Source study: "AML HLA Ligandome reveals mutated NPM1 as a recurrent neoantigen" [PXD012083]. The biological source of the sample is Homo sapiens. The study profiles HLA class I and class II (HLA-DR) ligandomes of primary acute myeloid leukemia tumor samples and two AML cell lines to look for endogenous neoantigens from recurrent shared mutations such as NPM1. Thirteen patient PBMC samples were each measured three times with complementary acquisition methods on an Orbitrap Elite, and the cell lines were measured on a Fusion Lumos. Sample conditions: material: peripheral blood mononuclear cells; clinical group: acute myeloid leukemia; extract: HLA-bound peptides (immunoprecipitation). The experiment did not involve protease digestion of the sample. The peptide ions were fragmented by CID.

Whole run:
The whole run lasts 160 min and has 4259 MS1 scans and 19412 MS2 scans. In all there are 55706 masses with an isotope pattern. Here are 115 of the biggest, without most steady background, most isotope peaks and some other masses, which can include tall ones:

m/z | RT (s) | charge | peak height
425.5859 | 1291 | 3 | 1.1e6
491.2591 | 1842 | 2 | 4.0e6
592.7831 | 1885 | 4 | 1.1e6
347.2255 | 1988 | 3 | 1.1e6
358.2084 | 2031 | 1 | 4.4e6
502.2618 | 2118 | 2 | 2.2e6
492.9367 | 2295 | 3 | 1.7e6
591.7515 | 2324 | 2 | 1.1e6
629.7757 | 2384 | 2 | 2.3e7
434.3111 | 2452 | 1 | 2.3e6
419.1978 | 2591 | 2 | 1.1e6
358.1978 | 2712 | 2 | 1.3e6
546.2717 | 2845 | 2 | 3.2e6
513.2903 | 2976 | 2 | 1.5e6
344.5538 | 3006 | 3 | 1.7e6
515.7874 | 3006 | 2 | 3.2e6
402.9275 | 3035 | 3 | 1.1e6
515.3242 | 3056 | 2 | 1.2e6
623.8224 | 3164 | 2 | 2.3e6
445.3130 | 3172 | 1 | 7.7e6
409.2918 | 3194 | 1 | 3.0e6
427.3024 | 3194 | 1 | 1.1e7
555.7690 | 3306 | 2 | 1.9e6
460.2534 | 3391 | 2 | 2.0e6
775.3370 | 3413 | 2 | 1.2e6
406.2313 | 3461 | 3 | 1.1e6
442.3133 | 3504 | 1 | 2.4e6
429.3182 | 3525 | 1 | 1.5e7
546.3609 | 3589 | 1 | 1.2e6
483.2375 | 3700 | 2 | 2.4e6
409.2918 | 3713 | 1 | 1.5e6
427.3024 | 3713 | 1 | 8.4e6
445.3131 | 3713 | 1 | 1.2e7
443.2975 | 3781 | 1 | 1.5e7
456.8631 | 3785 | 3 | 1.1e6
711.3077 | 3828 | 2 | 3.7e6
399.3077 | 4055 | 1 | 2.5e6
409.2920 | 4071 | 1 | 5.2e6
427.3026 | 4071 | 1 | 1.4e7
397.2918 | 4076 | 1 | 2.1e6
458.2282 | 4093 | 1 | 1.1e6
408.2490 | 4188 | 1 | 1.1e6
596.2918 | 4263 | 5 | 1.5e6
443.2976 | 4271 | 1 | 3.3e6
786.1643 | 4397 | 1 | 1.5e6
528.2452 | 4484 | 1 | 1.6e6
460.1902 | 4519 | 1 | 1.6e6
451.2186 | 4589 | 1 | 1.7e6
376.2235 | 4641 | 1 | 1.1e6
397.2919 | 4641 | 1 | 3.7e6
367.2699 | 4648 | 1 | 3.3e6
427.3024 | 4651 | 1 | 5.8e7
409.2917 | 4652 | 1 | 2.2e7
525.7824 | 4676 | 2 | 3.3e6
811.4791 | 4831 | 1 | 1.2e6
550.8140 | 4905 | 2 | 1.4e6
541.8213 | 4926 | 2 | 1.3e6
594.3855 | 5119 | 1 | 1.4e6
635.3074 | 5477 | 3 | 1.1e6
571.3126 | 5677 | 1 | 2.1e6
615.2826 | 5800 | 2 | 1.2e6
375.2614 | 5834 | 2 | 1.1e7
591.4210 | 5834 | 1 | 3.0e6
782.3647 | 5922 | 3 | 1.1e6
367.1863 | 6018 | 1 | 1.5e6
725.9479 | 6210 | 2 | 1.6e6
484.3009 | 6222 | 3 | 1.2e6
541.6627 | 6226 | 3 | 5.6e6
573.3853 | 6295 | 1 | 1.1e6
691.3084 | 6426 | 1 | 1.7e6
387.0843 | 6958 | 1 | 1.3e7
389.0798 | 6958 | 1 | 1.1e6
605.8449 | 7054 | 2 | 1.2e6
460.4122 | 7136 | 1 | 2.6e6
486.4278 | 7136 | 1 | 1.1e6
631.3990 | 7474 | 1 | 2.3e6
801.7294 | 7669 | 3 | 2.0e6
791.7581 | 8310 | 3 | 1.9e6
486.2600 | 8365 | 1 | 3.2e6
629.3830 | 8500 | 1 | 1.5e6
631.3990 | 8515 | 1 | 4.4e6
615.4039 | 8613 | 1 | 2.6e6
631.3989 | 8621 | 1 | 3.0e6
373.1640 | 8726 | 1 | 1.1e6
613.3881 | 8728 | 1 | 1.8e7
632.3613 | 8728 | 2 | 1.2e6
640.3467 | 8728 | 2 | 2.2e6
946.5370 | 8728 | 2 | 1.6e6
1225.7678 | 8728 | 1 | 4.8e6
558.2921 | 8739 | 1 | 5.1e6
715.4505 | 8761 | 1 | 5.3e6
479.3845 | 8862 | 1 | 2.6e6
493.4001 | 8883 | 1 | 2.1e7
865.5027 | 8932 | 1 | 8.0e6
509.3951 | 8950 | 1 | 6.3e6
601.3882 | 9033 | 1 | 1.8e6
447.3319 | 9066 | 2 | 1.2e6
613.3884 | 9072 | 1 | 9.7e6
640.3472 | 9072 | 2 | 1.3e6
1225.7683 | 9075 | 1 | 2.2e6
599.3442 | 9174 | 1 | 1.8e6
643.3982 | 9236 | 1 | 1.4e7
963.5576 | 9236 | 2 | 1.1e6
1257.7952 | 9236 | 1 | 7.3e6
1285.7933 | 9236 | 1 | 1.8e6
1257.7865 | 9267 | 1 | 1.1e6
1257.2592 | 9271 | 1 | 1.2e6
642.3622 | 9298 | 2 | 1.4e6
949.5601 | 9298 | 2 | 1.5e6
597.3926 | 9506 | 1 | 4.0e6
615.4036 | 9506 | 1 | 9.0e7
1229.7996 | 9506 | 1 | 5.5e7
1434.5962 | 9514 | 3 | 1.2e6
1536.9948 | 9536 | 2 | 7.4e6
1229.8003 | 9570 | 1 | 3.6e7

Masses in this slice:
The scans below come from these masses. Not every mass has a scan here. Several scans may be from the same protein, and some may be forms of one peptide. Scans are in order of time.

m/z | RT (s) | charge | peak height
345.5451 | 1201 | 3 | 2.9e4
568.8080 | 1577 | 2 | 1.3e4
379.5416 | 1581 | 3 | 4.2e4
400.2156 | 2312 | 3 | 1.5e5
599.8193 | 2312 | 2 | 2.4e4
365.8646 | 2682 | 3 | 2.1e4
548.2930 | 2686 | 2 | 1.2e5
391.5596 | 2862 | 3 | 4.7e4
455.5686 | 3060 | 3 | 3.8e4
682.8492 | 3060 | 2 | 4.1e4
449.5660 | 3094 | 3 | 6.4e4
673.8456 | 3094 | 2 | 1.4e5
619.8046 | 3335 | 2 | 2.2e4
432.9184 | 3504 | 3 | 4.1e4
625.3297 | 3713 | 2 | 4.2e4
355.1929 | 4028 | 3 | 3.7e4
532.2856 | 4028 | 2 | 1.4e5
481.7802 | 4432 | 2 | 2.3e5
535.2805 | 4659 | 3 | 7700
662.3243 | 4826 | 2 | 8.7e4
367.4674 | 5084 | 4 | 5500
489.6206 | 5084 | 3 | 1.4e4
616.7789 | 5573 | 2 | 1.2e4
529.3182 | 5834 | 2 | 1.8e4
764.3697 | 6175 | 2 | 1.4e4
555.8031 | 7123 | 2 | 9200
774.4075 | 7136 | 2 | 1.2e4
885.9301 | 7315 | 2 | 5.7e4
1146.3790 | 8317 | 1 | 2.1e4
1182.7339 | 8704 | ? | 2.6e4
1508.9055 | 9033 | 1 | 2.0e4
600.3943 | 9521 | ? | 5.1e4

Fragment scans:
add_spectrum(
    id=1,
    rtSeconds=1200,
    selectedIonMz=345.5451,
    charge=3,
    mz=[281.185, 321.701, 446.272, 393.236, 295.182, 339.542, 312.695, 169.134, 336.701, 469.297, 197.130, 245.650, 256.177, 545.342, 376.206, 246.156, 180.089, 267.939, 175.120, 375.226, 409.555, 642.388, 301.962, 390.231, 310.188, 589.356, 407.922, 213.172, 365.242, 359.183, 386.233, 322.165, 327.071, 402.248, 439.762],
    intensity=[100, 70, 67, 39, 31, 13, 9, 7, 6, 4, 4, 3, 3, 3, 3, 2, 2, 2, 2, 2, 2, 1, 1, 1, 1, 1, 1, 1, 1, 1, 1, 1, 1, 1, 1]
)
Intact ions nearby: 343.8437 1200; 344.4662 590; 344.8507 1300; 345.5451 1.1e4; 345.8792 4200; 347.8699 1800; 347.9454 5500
Sequences that fit:
1) VRHPVTVAR - firm
Protein: Versican core protein (VCAN, P13611)
Ions assigned: y6 2+ (321.701) | y4 (446.272) | b3 (393.236) | b5 2+ (295.182) | prec-H2O 3+ (339.542) | y6-H2O 2+ (312.695) | internal PV-CO (169.134) | b6-H2O 2+ (336.701) | internal PV (197.130) | b4 2+ (245.650) | b2 (256.177) | y5 (545.342) | b3-NH3 (376.206) | y2 (246.156) | y1 (175.120) | b3-H2O (375.226) | y6 (642.388) | y7 2+ (390.231) | b5 (589.356) | a3 (365.242) | b7-H2O 2+ (386.233)

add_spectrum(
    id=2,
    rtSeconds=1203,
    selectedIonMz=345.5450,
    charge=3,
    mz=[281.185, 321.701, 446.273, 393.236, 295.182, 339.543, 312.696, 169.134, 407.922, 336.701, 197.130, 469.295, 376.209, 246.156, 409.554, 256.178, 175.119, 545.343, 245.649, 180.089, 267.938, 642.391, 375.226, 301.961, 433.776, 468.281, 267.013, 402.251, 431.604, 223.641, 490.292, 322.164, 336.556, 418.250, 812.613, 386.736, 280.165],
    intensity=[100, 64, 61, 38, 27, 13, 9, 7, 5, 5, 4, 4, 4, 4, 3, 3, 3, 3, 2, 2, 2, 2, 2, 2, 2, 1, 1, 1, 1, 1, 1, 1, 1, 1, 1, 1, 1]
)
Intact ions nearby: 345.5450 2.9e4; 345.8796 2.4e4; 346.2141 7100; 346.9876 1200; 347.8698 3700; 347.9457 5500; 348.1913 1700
Same precursor as scan 1 and at about the same time. Shared peaks include scan 1's b4 2+, b5 2+, y1, y2, y4, y5, y6 and y6 2+.
Sequences that fit:
1) VRHPVTVAR - firm
Protein: Versican core protein (VCAN, P13611)
Ions assigned: y6 2+ (321.701) | y4 (446.273) | b3 (393.236) | b5 2+ (295.182) | prec-H2O 3+ (339.543) | y6-H2O 2+ (312.696) | internal PV-CO (169.134) | b6-H2O 2+ (336.701) | internal PV (197.130) | b3-NH3 (376.209) | y2 (246.156) | b2 (256.178) | y1 (175.119) | y5 (545.343) | b4 2+ (245.649) | y6 (642.391) | b3-H2O (375.226) | y8 2+ (468.281) | y4 2+ (223.641) | b4 (490.292)

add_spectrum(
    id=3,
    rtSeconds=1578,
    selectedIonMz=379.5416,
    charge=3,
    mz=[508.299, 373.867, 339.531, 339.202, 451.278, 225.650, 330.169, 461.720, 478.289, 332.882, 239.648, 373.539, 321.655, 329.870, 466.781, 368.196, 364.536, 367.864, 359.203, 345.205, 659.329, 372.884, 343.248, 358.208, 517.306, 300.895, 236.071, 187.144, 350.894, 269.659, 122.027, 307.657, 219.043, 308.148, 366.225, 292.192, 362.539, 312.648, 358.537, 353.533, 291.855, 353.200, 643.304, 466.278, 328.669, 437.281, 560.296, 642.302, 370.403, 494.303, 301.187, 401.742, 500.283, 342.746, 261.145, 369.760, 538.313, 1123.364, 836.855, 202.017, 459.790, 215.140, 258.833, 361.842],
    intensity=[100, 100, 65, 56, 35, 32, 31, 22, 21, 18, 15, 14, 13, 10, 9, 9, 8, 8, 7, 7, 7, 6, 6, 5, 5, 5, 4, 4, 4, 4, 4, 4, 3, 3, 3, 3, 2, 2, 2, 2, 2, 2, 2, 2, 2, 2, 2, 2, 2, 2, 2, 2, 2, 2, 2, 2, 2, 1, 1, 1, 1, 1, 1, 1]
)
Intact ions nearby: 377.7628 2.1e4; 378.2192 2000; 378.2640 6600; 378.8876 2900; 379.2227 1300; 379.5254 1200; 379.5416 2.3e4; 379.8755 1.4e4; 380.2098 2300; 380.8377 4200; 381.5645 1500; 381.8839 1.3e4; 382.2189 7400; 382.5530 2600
Sequences that fit:
1) ARLHPRAVNC - firm
Protein: Ubiquitin-ribosomal protein eL40 fusion protein (UBA52, P62987)
Ions assigned: b9 2+ (508.299) | prec-NH3 3+ (373.867) | b8 2+ (451.278) | y6 2+ (330.169) | b4 (478.289) | b4 2+ (239.648) | prec-H2O 3+ (373.539) | y6-NH3 2+ (321.655) | y6 (659.329) | y2 (236.071) | y1 (122.027) | y2-NH3 (219.043) | b6 2+ (366.225) | y6-NH3 (642.302) | b7 2+ (401.742) | internal PRAVN (538.313)

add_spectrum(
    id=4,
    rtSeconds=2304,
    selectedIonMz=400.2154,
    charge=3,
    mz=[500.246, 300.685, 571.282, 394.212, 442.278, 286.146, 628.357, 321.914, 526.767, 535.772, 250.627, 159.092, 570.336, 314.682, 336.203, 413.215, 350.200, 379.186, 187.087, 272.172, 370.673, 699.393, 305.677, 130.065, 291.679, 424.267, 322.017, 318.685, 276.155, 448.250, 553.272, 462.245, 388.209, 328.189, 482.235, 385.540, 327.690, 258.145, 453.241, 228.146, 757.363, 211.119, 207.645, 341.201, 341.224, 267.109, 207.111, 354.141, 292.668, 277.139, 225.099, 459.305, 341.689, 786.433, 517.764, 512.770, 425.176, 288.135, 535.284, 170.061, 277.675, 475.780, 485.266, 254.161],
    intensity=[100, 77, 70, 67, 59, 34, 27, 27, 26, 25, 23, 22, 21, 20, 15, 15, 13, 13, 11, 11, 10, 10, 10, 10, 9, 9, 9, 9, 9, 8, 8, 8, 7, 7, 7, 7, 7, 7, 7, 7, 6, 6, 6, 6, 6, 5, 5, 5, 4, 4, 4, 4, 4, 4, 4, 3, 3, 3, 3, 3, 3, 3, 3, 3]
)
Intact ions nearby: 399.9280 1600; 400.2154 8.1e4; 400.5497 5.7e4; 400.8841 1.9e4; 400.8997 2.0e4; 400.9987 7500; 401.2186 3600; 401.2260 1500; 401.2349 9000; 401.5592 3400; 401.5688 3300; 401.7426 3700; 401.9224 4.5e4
Sequences that fit:
1) ARLTWASHEK - firm
Protein: Protein S100-A9 (S100A9, P06702)
Ions assigned: y4 (500.246) | y5 (571.282) | prec-H2O 3+ (394.212) | b4 (442.278) | y5 2+ (286.146) | b5 (628.357) | b9 2+ (526.767) | y4 2+ (250.627) | imm(W) (159.092) | b5 2+ (314.682) | y3 (413.215) | b6 2+ (350.200) | y6 2+ (379.186) | y6-NH3 2+ (370.673) | b6 (699.393) | b5-H2O 2+ (305.677) | b4-H2O (424.267) | y2 (276.155) | y5-H2O (553.272) | b8 2+ (462.245) | y4-H2O (482.235) | y2-H2O (258.145) | b8-H2O 2+ (453.241) | b2 (228.146) | y6 (757.363) | b2-NH3 (211.119) | internal HE (267.109) | y3 2+ (207.111) | internal SHE (354.141) | y5-H2O 2+ (277.139) | internal SH (225.099) | b6-NH3 2+ (341.689) | b7 (786.433) | b9-H2O 2+ (517.764) | internal ASHE (425.176) | internal TW (288.135)

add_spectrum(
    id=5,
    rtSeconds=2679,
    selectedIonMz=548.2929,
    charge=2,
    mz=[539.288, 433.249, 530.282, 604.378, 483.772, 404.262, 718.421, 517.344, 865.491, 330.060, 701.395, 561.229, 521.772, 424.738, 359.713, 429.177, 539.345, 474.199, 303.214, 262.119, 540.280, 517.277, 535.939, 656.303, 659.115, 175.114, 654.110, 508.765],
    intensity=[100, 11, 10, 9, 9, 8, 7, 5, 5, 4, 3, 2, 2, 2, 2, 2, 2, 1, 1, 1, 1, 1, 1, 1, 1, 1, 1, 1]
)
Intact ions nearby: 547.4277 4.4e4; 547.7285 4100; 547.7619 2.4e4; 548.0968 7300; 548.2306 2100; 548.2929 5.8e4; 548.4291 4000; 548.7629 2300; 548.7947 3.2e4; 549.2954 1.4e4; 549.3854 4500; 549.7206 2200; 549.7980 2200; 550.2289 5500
Sequences that fit:
1) ETFNSITKR - firm
Protein: FYVE, RhoGEF and PH domain-containing protein 3 (FGD3, Q5JSP0)
Ions assigned: prec-H2O 2+ (539.288) | y7 2+ (433.249) | y5 (604.378) | y8 2+ (483.772) | y3 (404.262) | y6 (718.421) | y4 (517.344) | y7 (865.491) | y6-NH3 (701.395) | b5-H2O (561.229) | y7-NH3 2+ (424.738) | y6 2+ (359.713) | b4-H2O (474.199) | y2 (303.214) | internal FN (262.119)

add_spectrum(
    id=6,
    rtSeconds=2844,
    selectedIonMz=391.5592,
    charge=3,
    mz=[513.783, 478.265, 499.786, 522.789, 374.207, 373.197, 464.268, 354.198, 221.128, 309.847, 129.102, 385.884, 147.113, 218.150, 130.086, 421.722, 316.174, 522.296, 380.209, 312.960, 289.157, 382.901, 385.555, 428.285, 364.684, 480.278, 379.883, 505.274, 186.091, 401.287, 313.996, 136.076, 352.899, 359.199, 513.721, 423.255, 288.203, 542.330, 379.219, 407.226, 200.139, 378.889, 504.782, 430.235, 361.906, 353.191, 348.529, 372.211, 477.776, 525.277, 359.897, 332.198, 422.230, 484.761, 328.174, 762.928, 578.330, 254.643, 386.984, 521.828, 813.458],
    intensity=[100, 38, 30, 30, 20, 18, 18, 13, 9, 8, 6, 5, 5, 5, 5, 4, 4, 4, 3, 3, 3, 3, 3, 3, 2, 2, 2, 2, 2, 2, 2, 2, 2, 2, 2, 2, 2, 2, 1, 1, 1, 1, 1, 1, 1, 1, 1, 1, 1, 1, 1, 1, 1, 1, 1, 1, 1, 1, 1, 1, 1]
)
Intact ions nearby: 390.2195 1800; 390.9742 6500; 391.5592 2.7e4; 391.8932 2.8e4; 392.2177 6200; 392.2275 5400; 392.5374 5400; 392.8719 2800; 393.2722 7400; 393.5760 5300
Sequences that fit:
1) GRNFRNPLAK - firm
Protein: Alpha-enolase (ENO1, P06733)
Ions assigned: b9 2+ (513.783) | b8 2+ (478.265) | b6 2+ (373.197) | y1-H2O (129.102) | prec-NH3 3+ (385.884) | y1 (147.113) | y2 (218.150) | y1-NH3 (130.086) | b7 2+ (421.722) | b5 2+ (316.174) | prec-H2O 3+ (385.555) | y4 (428.285) | b6-NH3 2+ (364.684) | y8 2+ (480.278) | b9-NH3 2+ (505.274) | y7 2+ (423.255) | y5 (542.330) | y2-H2O (200.139) | b9-H2O 2+ (504.782) | b3 (328.174)

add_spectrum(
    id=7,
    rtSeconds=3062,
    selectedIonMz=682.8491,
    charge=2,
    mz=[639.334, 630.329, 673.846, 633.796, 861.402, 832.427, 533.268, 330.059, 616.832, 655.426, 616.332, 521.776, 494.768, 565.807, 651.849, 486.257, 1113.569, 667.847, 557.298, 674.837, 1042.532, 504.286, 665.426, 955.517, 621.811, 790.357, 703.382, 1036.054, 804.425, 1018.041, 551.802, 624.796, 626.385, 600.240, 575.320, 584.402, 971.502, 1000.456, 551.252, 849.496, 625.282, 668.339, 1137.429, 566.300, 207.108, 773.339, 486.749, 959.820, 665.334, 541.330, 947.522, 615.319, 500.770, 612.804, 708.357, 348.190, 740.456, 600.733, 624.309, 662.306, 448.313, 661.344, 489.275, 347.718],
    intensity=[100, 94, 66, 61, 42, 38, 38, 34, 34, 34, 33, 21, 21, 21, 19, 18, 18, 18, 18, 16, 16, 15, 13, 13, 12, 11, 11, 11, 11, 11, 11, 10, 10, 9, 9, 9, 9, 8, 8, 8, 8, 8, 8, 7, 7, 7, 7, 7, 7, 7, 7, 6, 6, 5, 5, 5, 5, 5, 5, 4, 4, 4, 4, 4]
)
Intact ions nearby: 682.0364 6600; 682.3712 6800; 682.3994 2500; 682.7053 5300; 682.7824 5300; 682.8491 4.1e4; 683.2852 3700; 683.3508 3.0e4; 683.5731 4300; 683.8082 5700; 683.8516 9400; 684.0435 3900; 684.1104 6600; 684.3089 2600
Sequences that fit:
1) SFLRAQERAAES - firm
Protein: Large ribosomal subunit protein uL18 (RPL5, P46777)
Ions assigned: y11 2+ (639.334) | b11 2+ (630.329) | prec-H2O 2+ (673.846) | y8 (861.402) | b7 (832.427) | y5 (533.268) | b9-NH3 2+ (521.776) | b8 2+ (494.768) | b10 2+ (565.807) | b8-NH3 2+ (486.257) | b10-NH3 (1113.569) | b10-NH3 2+ (557.298) | b9-NH3 (1042.532) | b4 (504.286) | b11-NH3 2+ (621.811) | y7 (790.357) | b6 (703.382) | b5 (575.320) | b8-NH3 (971.502) | y9-NH3 (1000.456) | a2 (207.108) | y7-NH3 (773.339) | b3 (348.190) | y6 (662.306)

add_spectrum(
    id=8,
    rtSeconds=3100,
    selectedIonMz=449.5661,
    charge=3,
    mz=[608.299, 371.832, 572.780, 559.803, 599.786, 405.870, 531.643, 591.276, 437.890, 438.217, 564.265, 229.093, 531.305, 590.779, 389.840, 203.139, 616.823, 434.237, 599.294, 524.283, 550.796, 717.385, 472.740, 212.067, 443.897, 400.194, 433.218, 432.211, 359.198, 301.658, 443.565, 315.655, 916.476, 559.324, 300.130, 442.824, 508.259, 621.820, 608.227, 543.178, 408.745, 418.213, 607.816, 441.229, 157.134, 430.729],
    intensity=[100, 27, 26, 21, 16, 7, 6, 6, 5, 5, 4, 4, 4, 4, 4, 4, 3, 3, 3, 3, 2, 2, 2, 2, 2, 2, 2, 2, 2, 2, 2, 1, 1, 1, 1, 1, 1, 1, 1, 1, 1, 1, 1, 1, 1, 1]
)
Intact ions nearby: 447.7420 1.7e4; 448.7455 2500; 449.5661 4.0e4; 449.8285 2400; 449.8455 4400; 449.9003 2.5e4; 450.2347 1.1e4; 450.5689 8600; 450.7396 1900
Sequences that fit:
1) NNAKAMSARAEAI - firm
Protein: Large ribosomal subunit protein eL29 (RPL29, P47914)
Ions assigned: b12 2+ (608.299) | b11 2+ (572.780) | y11 2+ (559.803) | b12-NH3 2+ (599.786) | b11-NH3 2+ (564.265) | b2 (229.093) | y2 (203.139) | y12 2+ (616.823) | b12-H2O 2+ (599.294) | y10 2+ (524.283) | y11-H2O 2+ (550.796) | y7 (717.385) | b9 2+ (472.740) | b2-NH3 (212.067) | prec-H2O 3+ isotope (443.897) | y7 2+ (359.198) | prec-H2O 3+ (443.565) | b6 2+ (315.655) | y5 (559.324) | b3 (300.130) | b10 2+ (508.259) | internal KAMS (418.213) | y12-H2O 2+ (607.816)

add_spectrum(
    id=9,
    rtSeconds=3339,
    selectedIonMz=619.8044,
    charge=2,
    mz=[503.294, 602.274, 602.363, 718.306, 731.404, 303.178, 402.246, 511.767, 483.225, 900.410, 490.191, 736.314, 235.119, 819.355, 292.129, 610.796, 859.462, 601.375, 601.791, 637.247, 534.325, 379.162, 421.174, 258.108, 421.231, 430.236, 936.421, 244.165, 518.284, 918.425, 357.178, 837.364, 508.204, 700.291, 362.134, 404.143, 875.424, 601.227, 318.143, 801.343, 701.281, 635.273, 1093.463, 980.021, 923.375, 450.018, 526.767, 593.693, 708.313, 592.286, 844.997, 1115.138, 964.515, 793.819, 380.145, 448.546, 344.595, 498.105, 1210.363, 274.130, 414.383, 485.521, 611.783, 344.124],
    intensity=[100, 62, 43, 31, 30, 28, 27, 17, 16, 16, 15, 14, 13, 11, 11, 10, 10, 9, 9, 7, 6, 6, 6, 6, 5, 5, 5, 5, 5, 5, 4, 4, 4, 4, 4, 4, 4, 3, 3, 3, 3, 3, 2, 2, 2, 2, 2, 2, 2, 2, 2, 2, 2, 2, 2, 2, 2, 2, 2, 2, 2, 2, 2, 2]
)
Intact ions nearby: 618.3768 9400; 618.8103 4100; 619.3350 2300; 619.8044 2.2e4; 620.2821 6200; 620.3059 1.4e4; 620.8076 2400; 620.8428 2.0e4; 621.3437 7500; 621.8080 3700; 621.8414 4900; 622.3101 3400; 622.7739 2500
Sequences that fit:
1) ESYQEVTVQR - firm
Protein: Protein zer-1 homolog (ZER1, Q7Z7L7)
Ions assigned: y4 (503.294) | y5 (602.363) | b6-H2O (718.306) | y6 (731.404) | y2 (303.178) | y3 (402.246) | y8 2+ (511.767) | b4-H2O (490.191) | b6 (736.314) | b7-H2O (819.355) | internal YQ (292.129) | prec-H2O 2+ (610.796) | y7 (859.462) | b5 (637.247) | internal SYQ (379.162) | internal YQE (421.174) | internal QE (258.108) | y7-H2O 2+ (421.231) | y7 2+ (430.236) | b8-H2O (918.425) | internal QEV (357.178) | b7 (837.364) | b4 (508.204) | b3-H2O (362.134) | b3 (380.145)

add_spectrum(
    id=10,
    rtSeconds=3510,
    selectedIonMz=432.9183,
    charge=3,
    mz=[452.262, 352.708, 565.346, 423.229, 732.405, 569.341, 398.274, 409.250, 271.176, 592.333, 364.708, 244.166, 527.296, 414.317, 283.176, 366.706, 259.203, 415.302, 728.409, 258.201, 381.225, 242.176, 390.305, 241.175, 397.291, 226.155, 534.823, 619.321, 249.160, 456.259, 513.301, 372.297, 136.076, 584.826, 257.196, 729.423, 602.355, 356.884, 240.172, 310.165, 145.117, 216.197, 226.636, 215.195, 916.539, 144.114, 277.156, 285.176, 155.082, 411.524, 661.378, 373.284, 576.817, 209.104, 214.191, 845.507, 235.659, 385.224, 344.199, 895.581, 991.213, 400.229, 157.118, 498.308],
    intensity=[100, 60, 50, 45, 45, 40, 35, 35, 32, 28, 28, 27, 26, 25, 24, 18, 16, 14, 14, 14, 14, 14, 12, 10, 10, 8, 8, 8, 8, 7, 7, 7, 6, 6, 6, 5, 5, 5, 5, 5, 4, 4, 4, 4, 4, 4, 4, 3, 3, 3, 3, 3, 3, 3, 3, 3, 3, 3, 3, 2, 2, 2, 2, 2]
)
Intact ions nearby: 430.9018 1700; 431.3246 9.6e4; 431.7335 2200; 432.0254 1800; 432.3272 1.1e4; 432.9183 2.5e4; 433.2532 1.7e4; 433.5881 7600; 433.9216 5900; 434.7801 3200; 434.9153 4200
Sequences that fit:
1) LDRLAYIAHPK - firm
Protein: Large ribosomal subunit protein eL29 (RPL29, P47914)
Ions assigned: y4 (452.262) | y5 (565.346) | b6 (732.405) | b5 (569.341) | y10 2+ (592.333) | y6 2+ (364.708) | y2 (244.166) | b9 2+ (527.296) | y5 2+ (283.176) | b6 2+ (366.706) | y6 (728.409) | y3 (381.225) | y2-H2O (226.155) | y9 2+ (534.823) | internal YI-CO (249.160) | internal DRLA (456.259) | imm(Y) (136.076) | y9 3+ (356.884) | y4 2+ (226.636) | internal YI (277.156) | b5 2+ (285.176) | internal AH (209.104) | b3 (385.224) | y7 2+ (400.229) | b4 (498.308)

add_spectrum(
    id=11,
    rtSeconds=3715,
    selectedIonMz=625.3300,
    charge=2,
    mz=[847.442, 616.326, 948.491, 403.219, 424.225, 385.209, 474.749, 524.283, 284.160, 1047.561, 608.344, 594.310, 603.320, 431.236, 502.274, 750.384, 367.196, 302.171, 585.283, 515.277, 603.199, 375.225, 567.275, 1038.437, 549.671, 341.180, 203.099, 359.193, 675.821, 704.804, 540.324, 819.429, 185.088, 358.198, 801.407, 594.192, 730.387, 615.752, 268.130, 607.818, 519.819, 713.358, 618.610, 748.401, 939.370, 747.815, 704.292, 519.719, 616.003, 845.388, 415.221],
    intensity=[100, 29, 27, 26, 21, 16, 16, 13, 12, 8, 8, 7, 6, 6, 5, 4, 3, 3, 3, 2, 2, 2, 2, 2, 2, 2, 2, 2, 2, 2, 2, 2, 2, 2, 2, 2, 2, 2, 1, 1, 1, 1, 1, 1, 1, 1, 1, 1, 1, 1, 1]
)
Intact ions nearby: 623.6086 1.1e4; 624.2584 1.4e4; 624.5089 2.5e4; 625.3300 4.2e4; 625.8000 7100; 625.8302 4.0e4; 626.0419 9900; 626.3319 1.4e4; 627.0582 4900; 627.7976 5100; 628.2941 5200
Sequences that fit:
1) TTVTPFTAQQR - firm
Protein: Myb-binding protein 1A (MYBBP1A, Q9BQG0)
Ions assigned: y7 (847.442) | prec-H2O 2+ (616.326) | y8 (948.491) | b4 (403.219) | y7 2+ (424.225) | b4-H2O (385.209) | y8 2+ (474.749) | y9 2+ (524.283) | b3-H2O (284.160) | y9 (1047.561) | y5 (603.320) | y3 (431.236) | y4 (502.274) | y6 (750.384) | b3 (302.171) | y9-H2O 2+ (515.277) | a4 (375.225) | b8 (819.429) | b8-H2O (801.407) | y7-H2O 2+ (415.221)

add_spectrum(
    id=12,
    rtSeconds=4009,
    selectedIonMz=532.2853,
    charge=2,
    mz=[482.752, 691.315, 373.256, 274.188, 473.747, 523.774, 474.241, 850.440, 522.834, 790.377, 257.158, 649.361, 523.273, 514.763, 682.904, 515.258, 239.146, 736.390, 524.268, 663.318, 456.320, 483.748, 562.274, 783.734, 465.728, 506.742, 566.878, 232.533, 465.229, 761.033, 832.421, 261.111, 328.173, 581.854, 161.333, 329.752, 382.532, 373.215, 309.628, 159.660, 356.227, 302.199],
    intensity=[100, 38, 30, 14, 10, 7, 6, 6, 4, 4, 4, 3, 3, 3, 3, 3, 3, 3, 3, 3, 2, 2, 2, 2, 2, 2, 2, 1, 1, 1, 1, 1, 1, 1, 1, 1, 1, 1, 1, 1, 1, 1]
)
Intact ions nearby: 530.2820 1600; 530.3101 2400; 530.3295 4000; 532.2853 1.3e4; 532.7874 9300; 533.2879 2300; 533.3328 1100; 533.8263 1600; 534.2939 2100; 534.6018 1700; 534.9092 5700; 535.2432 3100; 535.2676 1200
Sequences that fit:
1) GRNSFEVRV - firm
Protein: Cellular tumor antigen p53 (TP53, P04637)
Ions assigned: b6 (691.315) | y3 (373.256) | y2 (274.188) | b8 2+ (473.747) | prec-NH3 2+ (523.774) | y7 (850.440) | b7 (790.377) | y2-NH3 (257.158) | y5 (649.361) | prec-H2O 2+ (523.273) | y6 (736.390) | a6 (663.318) | b5 (562.274) | b8-NH3 2+ (465.229) | y7-H2O (832.421) | b3 (328.173) | y3-NH3 (356.227)

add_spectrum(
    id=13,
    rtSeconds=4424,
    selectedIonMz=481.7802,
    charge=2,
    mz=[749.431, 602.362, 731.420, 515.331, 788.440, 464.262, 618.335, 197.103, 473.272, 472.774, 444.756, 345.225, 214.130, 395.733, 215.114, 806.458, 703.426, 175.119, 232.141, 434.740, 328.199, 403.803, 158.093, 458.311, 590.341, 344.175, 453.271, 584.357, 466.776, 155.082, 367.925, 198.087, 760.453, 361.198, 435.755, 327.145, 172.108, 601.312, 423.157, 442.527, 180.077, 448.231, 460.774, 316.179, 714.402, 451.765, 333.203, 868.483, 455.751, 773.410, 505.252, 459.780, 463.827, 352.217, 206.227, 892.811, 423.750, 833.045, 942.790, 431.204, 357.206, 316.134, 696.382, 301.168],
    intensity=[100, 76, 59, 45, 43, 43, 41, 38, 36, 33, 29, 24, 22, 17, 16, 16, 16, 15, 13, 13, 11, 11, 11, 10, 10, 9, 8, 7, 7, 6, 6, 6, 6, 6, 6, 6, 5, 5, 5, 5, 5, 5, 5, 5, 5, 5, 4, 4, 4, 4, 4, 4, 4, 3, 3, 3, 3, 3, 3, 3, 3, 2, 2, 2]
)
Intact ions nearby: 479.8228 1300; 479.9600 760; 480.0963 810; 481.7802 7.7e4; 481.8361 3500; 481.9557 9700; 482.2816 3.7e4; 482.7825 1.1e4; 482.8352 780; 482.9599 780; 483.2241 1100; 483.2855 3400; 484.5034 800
Sequences that fit:
1) GRFSGLLGR - firm
Protein: Pro-interleukin-16 (IL16, Q14005)
Ions assigned: y7 (749.431) | y6 (602.362) | b7 (731.420) | y5 (515.331) | b8 (788.440) | b6 (618.335) | b2-NH3 (197.103) | prec-NH3 2+ (473.272) | prec-H2O 2+ (472.774) | y8-NH3 2+ (444.756) | y3 (345.225) | b2 (214.130) | y2-NH3 (215.114) | a7 (703.426) | y1 (175.119) | y2 (232.141) | y3-NH3 (328.199) | y1-NH3 (158.093) | y4 (458.311) | a6 (590.341) | b3-NH3 (344.175) | y8 2+ (453.271) | y6-H2O (584.357) | b3 (361.198) | b6-NH3 (601.312) | b4 (448.231) | a3 (333.203) | b5 (505.252) | b4-NH3 (431.204) | b7-H2O 2+ (357.206)

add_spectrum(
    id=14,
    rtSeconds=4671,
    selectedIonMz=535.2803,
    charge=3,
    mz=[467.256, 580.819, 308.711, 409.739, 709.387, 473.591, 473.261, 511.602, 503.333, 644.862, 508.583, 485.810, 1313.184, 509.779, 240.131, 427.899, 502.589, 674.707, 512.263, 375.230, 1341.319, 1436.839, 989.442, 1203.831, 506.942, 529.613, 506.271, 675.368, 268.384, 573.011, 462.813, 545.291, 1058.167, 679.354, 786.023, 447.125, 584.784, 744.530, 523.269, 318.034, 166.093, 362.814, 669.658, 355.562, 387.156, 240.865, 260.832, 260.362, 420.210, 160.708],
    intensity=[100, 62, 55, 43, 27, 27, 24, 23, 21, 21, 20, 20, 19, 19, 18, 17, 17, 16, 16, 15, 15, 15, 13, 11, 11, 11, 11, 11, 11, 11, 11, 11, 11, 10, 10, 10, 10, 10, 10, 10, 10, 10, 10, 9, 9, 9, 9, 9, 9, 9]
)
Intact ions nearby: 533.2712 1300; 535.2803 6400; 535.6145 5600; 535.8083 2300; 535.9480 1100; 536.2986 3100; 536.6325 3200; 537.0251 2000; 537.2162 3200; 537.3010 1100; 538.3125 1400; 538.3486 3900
Sequences that fit:
1) ADEKAAAESDLKRLS - firm
Protein: Dedicator of cytokinesis protein 2 (DOCK2, Q92608)
Ions assigned: y11 2+ (580.819) | y5 2+ (308.711) | y7 2+ (409.739) | y13 2+ (709.387) | y13 3+ isotope (473.591) | y13 3+ (473.261) | y14 3+ (511.602) | y4 (503.333) | y12 2+ (644.862) | y9 2+ (509.779) | y3 (375.230) | prec-NH3 3+ (529.613) | y10 2+ (545.291)

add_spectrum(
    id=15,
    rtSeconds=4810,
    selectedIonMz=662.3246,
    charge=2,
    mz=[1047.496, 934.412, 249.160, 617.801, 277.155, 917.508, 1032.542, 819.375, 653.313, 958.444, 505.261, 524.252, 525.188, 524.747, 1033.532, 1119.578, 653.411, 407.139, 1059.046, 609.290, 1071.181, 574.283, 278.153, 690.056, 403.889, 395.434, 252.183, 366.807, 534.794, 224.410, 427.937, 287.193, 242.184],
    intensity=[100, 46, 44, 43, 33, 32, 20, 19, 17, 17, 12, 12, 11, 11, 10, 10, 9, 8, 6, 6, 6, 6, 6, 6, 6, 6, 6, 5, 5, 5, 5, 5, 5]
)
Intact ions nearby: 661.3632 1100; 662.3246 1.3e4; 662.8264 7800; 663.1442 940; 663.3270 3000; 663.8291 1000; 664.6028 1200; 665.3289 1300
Sequences that fit:
1) YIIDNKGIDSDA - firm
Protein: Cathepsin S (CTSS, P25774)
Ions assigned: y10 (1047.496) | y9 (934.412) | a2 (249.160) | b11 2+ (617.801) | b2 (277.155) | b8 (917.508) | b9 (1032.542) | b4 (505.261) | y10 2+ (524.252) | b10 (1119.578) | y4 (407.139) | b11-NH3 2+ (609.290)

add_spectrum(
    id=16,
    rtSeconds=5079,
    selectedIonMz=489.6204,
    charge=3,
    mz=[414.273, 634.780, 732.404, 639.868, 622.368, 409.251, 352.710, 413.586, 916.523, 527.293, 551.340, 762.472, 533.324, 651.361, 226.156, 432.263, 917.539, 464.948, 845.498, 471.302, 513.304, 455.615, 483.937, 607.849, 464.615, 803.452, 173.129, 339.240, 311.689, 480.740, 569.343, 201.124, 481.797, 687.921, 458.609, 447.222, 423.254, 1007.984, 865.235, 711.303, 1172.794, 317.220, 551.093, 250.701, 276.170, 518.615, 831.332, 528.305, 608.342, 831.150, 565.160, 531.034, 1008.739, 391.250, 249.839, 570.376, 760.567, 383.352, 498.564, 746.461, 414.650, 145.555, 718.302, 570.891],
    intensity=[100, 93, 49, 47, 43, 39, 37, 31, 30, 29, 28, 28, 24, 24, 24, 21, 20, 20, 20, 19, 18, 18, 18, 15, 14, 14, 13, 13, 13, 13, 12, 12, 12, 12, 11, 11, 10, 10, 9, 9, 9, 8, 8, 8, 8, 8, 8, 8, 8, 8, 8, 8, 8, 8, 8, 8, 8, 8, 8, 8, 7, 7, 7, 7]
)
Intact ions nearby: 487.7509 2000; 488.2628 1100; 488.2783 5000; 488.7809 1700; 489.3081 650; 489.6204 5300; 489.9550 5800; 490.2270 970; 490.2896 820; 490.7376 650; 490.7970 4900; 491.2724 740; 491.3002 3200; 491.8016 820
Compared with scan 10, the neutral mass is about 170.11 Da heavier. The peaks in common include that scan's b5, b6 and b9 2+. Moved by the same mass, divided by the ion's charge: that scan's y2 to 414.273 (y4 here), y3 to 551.340 (y5 here), y4 to 622.368 (y6 here), y4 2+ to 311.689 (y6 2+ here), y9 3+ to 413.586 (y11 3+ here).
Sequences that fit:
1) LDRLAYIAHPKLG - firm
Protein: Large ribosomal subunit protein eL29 (RPL29, P47914)
Ions assigned: y4 (414.273) | b6 (732.404) | b11 2+ (639.868) | y6 (622.368) | y11 3+ (413.586) | b8 (916.523) | b9 2+ (527.293) | y5 (551.340) | b7 (845.498) | prec-NH3 3+ (483.937) | internal PKL (339.240) | y6 2+ (311.689) | b5 (569.343) | a2 (201.124) | b7 2+ (423.254) | y3 (317.220) | y5 2+ (276.170)

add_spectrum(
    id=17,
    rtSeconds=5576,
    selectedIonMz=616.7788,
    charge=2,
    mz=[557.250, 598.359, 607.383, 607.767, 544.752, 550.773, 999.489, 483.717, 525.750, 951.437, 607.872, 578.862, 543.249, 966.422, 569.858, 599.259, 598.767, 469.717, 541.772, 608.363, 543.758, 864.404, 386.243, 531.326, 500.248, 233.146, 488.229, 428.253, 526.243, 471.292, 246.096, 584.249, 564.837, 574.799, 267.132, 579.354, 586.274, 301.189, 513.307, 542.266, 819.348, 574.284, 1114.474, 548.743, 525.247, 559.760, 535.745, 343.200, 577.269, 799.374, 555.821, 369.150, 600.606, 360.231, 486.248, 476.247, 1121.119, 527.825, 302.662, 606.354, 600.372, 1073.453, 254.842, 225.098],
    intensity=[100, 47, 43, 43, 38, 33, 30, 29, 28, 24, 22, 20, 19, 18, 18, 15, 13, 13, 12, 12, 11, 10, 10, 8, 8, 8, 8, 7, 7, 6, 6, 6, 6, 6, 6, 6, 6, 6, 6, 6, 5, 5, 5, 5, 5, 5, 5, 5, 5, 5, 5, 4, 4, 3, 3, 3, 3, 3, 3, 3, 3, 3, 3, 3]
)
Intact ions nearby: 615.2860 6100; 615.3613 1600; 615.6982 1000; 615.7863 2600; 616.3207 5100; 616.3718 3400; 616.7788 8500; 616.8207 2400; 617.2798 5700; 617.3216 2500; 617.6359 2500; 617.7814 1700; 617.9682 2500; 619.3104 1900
Sequences that fit:
1) GSHSMRYFFT - firm
Protein: HLA class I histocompatibility antigen, A alpha chain (HLA-A, P04439)
Ions assigned: b9 2+ (557.250) | prec-H2O 2+ (607.767) | y8 2+ (544.752) | b8 2+ (483.717) | y7 (951.437) | b8 (966.422) | y6 (864.404) | y2 (267.132) | b7 (819.348) | b9-NH3 2+ (548.743) | y8-H2O 2+ (535.745) | y4 (577.269) | b4 (369.150)

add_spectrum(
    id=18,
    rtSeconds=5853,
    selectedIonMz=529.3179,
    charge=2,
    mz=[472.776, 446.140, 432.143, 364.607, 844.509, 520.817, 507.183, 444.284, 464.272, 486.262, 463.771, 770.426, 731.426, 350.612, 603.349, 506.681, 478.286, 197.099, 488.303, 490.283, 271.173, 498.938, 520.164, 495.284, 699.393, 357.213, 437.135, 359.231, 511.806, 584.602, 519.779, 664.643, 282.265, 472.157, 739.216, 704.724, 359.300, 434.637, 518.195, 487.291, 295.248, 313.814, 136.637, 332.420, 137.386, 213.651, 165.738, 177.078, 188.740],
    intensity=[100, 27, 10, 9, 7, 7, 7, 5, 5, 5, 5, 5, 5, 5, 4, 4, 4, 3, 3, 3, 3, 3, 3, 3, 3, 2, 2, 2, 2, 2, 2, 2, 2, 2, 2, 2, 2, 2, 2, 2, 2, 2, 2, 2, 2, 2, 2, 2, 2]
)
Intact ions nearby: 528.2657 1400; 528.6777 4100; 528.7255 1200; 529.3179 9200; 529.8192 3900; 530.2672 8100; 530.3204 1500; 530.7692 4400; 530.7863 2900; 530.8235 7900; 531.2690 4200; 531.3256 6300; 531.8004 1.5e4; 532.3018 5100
Sequences that fit:
1) GRLQLMARL - good
Protein: RNA-binding protein 39 (RBM39, Q14498)
Ions assigned: y7 (844.509) | b8 2+ isotope (464.272) | b8 2+ (463.771) | b7 (770.426) | y6 (731.426) | y4 (490.283) | y2-NH3 (271.173) | b6 (699.393)

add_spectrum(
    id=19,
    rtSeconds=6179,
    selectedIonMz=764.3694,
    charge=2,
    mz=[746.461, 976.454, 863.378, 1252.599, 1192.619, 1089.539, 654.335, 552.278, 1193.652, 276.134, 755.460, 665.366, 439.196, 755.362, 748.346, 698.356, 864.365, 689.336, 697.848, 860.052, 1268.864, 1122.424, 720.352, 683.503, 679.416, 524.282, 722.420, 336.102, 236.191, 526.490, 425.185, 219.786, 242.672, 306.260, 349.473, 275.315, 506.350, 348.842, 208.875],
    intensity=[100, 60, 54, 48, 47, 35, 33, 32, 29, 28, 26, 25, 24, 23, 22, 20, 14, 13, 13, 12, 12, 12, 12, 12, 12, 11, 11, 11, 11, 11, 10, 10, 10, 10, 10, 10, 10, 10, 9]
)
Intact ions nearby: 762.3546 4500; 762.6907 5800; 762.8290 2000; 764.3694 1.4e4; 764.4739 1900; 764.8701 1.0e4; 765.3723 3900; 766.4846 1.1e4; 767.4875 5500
Sequences that fit:
1) FQYIIDNKGIDSD - firm
Protein: Cathepsin S (CTSS, P25774)
Ions assigned: y9 (976.454) | y8 (863.378) | y11 (1252.599) | b10 (1192.619) | y10 (1089.539) | b11 2+ (654.335) | b4 (552.278) | b2 (276.134) | b5 (665.366) | b3 (439.196) | prec-H2O 2+ (755.362) | y7 (748.346) | b12-NH3 2+ (689.336) | b12 2+ (697.848) | a4 (524.282) | y3 (336.102)

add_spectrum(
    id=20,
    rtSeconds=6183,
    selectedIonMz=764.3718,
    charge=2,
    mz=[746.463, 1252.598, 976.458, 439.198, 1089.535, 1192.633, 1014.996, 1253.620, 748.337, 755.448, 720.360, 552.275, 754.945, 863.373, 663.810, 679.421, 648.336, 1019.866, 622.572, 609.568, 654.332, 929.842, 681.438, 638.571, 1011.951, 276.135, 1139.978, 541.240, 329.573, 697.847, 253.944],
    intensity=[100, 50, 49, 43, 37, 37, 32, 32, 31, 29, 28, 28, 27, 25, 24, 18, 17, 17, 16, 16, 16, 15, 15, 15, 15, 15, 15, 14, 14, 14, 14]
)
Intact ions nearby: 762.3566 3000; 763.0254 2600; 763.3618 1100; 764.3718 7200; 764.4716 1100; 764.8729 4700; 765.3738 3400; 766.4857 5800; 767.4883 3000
Same precursor as scan 19 and at about the same time. Shared peaks include scan 19's b10, b11 2+, b12 2+, y7, y8, y9, y10 and y11.
Sequences that fit:
1) FQYIIDNKGIDSD - firm
Protein: Cathepsin S (CTSS, P25774)
Ions assigned: y11 (1252.598) | y9 (976.458) | b3 (439.198) | y10 (1089.535) | b10 (1192.633) | y7 (748.337) | b4 (552.275) | y8 (863.373) | b5-NH3 (648.336) | b11 2+ (654.332) | b2 (276.135) | b12 2+ (697.847)

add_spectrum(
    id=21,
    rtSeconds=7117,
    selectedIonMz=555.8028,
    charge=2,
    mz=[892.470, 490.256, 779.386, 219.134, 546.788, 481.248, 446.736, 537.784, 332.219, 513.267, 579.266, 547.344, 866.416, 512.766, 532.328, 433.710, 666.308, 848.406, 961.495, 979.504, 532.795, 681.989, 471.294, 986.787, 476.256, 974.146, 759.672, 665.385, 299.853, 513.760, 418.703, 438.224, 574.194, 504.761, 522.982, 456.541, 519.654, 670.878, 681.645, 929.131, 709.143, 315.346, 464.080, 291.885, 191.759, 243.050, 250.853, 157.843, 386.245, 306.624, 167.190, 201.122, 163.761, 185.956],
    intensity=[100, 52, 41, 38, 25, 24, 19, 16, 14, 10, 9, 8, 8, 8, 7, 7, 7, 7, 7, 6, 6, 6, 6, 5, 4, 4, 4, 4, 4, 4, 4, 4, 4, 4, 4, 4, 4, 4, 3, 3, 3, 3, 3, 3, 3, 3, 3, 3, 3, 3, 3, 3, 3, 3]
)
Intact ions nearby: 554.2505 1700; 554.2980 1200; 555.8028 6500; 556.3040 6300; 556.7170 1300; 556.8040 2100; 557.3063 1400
Sequences that fit:
1) YRQMSIISL - firm
Protein: Dedicator of cytokinesis protein 2 (DOCK2, Q92608)
Ions assigned: b7 (892.470) | b8 2+ (490.256) | b6 (779.386) | y2 (219.134) | prec-H2O 2+ (546.788) | b8-H2O 2+ (481.248) | b7 2+ (446.736) | y3 (332.219) | b4 (579.266) | y5 (532.328) | b5 (666.308) | b8-H2O (961.495) | b8 (979.504) | b7-NH3 2+ (438.224) | y2-H2O (201.122)

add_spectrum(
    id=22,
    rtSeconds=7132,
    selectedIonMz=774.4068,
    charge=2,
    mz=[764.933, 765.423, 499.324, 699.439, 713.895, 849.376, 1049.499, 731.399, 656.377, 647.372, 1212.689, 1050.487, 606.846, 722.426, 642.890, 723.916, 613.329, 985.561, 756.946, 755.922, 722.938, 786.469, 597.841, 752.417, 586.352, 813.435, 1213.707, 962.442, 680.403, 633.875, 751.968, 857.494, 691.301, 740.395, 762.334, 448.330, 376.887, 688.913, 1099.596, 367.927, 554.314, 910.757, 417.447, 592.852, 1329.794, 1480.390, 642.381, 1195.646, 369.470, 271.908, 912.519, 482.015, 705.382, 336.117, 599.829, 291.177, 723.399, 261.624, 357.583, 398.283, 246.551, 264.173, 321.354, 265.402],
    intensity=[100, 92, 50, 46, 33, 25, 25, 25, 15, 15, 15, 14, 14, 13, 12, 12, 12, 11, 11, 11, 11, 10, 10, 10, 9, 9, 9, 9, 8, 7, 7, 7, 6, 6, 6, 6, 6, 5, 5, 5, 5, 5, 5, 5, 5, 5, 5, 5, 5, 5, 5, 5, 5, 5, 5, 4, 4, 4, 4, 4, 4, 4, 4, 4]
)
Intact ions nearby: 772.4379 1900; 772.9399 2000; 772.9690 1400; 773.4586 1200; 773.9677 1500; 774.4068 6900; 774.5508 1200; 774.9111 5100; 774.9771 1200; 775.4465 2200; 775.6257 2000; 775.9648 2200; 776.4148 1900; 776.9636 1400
Sequences that fit:
1) TGKLVSLSAQNLVDC - firm
Protein: Cathepsin S (CTSS, P25774)
Ions assigned: b5 (499.324) | b7 (699.439) | b14 2+ (713.895) | y8 (849.376) | y10 (1049.499) | b13 2+ (656.377) | b13-H2O 2+ (647.372) | b12 (1212.689) | b12 2+ (606.846) | b10 (985.561) | b8 (786.469) | b12-H2O 2+ (597.841) | b6 (586.352) | y9 (962.442) | b9 (857.494) | y6 (691.301) | y7 (762.334) | b11 (1099.596) | b12-NH3 (1195.646) | b14-NH3 2+ (705.382) | y3 (336.117)

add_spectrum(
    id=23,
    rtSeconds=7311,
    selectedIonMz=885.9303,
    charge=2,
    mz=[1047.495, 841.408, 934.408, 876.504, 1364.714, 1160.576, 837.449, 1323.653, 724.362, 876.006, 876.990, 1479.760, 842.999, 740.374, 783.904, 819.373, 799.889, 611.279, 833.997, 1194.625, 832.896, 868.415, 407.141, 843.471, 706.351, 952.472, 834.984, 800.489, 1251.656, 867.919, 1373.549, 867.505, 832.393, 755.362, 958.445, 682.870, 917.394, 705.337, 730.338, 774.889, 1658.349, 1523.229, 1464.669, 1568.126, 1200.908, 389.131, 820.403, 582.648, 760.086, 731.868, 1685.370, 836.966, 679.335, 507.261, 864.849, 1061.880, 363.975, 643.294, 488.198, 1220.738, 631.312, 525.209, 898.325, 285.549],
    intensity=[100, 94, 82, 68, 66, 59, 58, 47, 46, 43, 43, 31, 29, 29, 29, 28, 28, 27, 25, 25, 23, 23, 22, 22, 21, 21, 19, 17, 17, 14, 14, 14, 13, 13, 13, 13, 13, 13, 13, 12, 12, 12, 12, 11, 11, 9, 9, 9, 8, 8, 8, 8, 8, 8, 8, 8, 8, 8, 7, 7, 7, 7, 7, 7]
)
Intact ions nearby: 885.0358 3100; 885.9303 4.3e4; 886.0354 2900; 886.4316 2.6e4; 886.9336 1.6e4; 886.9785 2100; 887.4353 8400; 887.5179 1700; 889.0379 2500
Compared with scan 15, the neutral mass is about 447.21 Da heavier. The peaks in common include scan 15's y4, y9 and y10. Moved by the same mass, divided by the ion's charge: scan 15's b2 to 724.362 (b6 here), b4 to 952.472 (b8 here), b8 to 1364.714 (b12 here), b9 to 1479.760 (b13 here), b11 2+ to 841.408 (b15 2+ here).
Sequences that fit:
1) TAFQYIIDNKGIDSDA - firm
Protein: Cathepsin S (CTSS, P25774)
Ions assigned: y10 (1047.495) | b15 2+ (841.408) | y9 (934.408) | b12 (1364.714) | y11 (1160.576) | b7 (837.449) | y12 (1323.653) | b6 (724.362) | b13 (1479.760) | b13 2+ (740.374) | b14 2+ (783.904) | y8 (819.373) | y14 2+ (799.889) | b5 (611.279) | b10 (1194.625) | b15-NH3 2+ (832.896) | y4 (407.141) | b6-H2O (706.351) | b8 (952.472) | b11 (1251.656) | b15-H2O 2+ (832.393) | b12 2+ (682.870) | y9-NH3 (917.394) | y7 (705.337) | b14-H2O 2+ (774.889) | y4-H2O (389.131) | b13-NH3 2+ (731.868)

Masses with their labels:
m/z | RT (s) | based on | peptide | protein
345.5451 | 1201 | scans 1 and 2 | VRHPVTVAR | VCAN
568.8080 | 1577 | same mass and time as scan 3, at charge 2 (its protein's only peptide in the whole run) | ARLHPRAVNC | UBA52 (rests on one peptide)
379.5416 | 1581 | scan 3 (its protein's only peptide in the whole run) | ARLHPRAVNC | UBA52 (rests on one peptide)
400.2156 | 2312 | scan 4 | ARLTWASHEK | S100A9
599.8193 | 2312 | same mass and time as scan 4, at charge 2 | ARLTWASHEK | S100A9
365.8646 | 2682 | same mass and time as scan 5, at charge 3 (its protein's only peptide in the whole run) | ETFNSITKR | FGD3 (rests on one peptide)
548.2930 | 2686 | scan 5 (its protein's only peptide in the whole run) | ETFNSITKR | FGD3 (rests on one peptide)
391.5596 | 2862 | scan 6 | GRNFRNPLAK | ENO1
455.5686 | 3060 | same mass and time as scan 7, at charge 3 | SFLRAQERAAES | RPL5
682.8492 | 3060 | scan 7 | SFLRAQERAAES | RPL5
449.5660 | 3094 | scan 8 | NNAKAMSARAEAI | RPL29
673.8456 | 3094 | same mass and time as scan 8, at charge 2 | NNAKAMSARAEAI | RPL29
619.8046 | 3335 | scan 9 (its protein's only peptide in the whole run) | ESYQEVTVQR | ZER1 (rests on one peptide)
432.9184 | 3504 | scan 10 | LDRLAYIAHPK | RPL29
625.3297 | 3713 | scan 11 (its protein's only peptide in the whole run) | TTVTPFTAQQR | MYBBP1A (rests on one peptide)
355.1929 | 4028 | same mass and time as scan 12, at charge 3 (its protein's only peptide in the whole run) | GRNSFEVRV | TP53 (rests on one peptide)
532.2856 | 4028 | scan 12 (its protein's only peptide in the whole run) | GRNSFEVRV | TP53 (rests on one peptide)
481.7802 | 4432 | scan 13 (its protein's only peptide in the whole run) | GRFSGLLGR | IL16 (rests on one peptide)
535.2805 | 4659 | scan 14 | ADEKAAAESDLKRLS | DOCK2
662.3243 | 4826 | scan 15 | YIIDNKGIDSDA | CTSS
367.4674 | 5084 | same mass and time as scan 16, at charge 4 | LDRLAYIAHPKLG | RPL29
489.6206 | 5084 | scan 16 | LDRLAYIAHPKLG | RPL29
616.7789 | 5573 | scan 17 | GSHSMRYFFT | HLA-A
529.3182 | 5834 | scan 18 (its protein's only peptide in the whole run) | GRLQLMARL | RBM39 (rests on one peptide)
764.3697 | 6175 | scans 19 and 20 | FQYIIDNKGIDSD | CTSS
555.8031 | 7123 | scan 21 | YRQMSIISL | DOCK2
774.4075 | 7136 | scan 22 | TGKLVSLSAQNLVDC | CTSS
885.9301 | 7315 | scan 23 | TAFQYIIDNKGIDSDA | CTSS
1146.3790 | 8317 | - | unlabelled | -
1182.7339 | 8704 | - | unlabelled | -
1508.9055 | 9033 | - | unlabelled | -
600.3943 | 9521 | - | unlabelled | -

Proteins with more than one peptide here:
- Scans 8, 10 and 16: 3 peptides of Large ribosomal subunit protein eL29 (RPL29, P47914). These scans cover residues 60-72 and 93-105 of its 159 residues.
- Scans 14 and 21: 2 peptides of Dedicator of cytokinesis protein 2 (DOCK2, Q92608). These scans cover residues 1640-1648 and 1710-1724 of its 1830 residues.
- Scans 15, 19, 20, 22 and 23: 4 peptides of Cathepsin S (CTSS, P25774). These scans cover residues 156-170 and 187-202 of its 331 residues.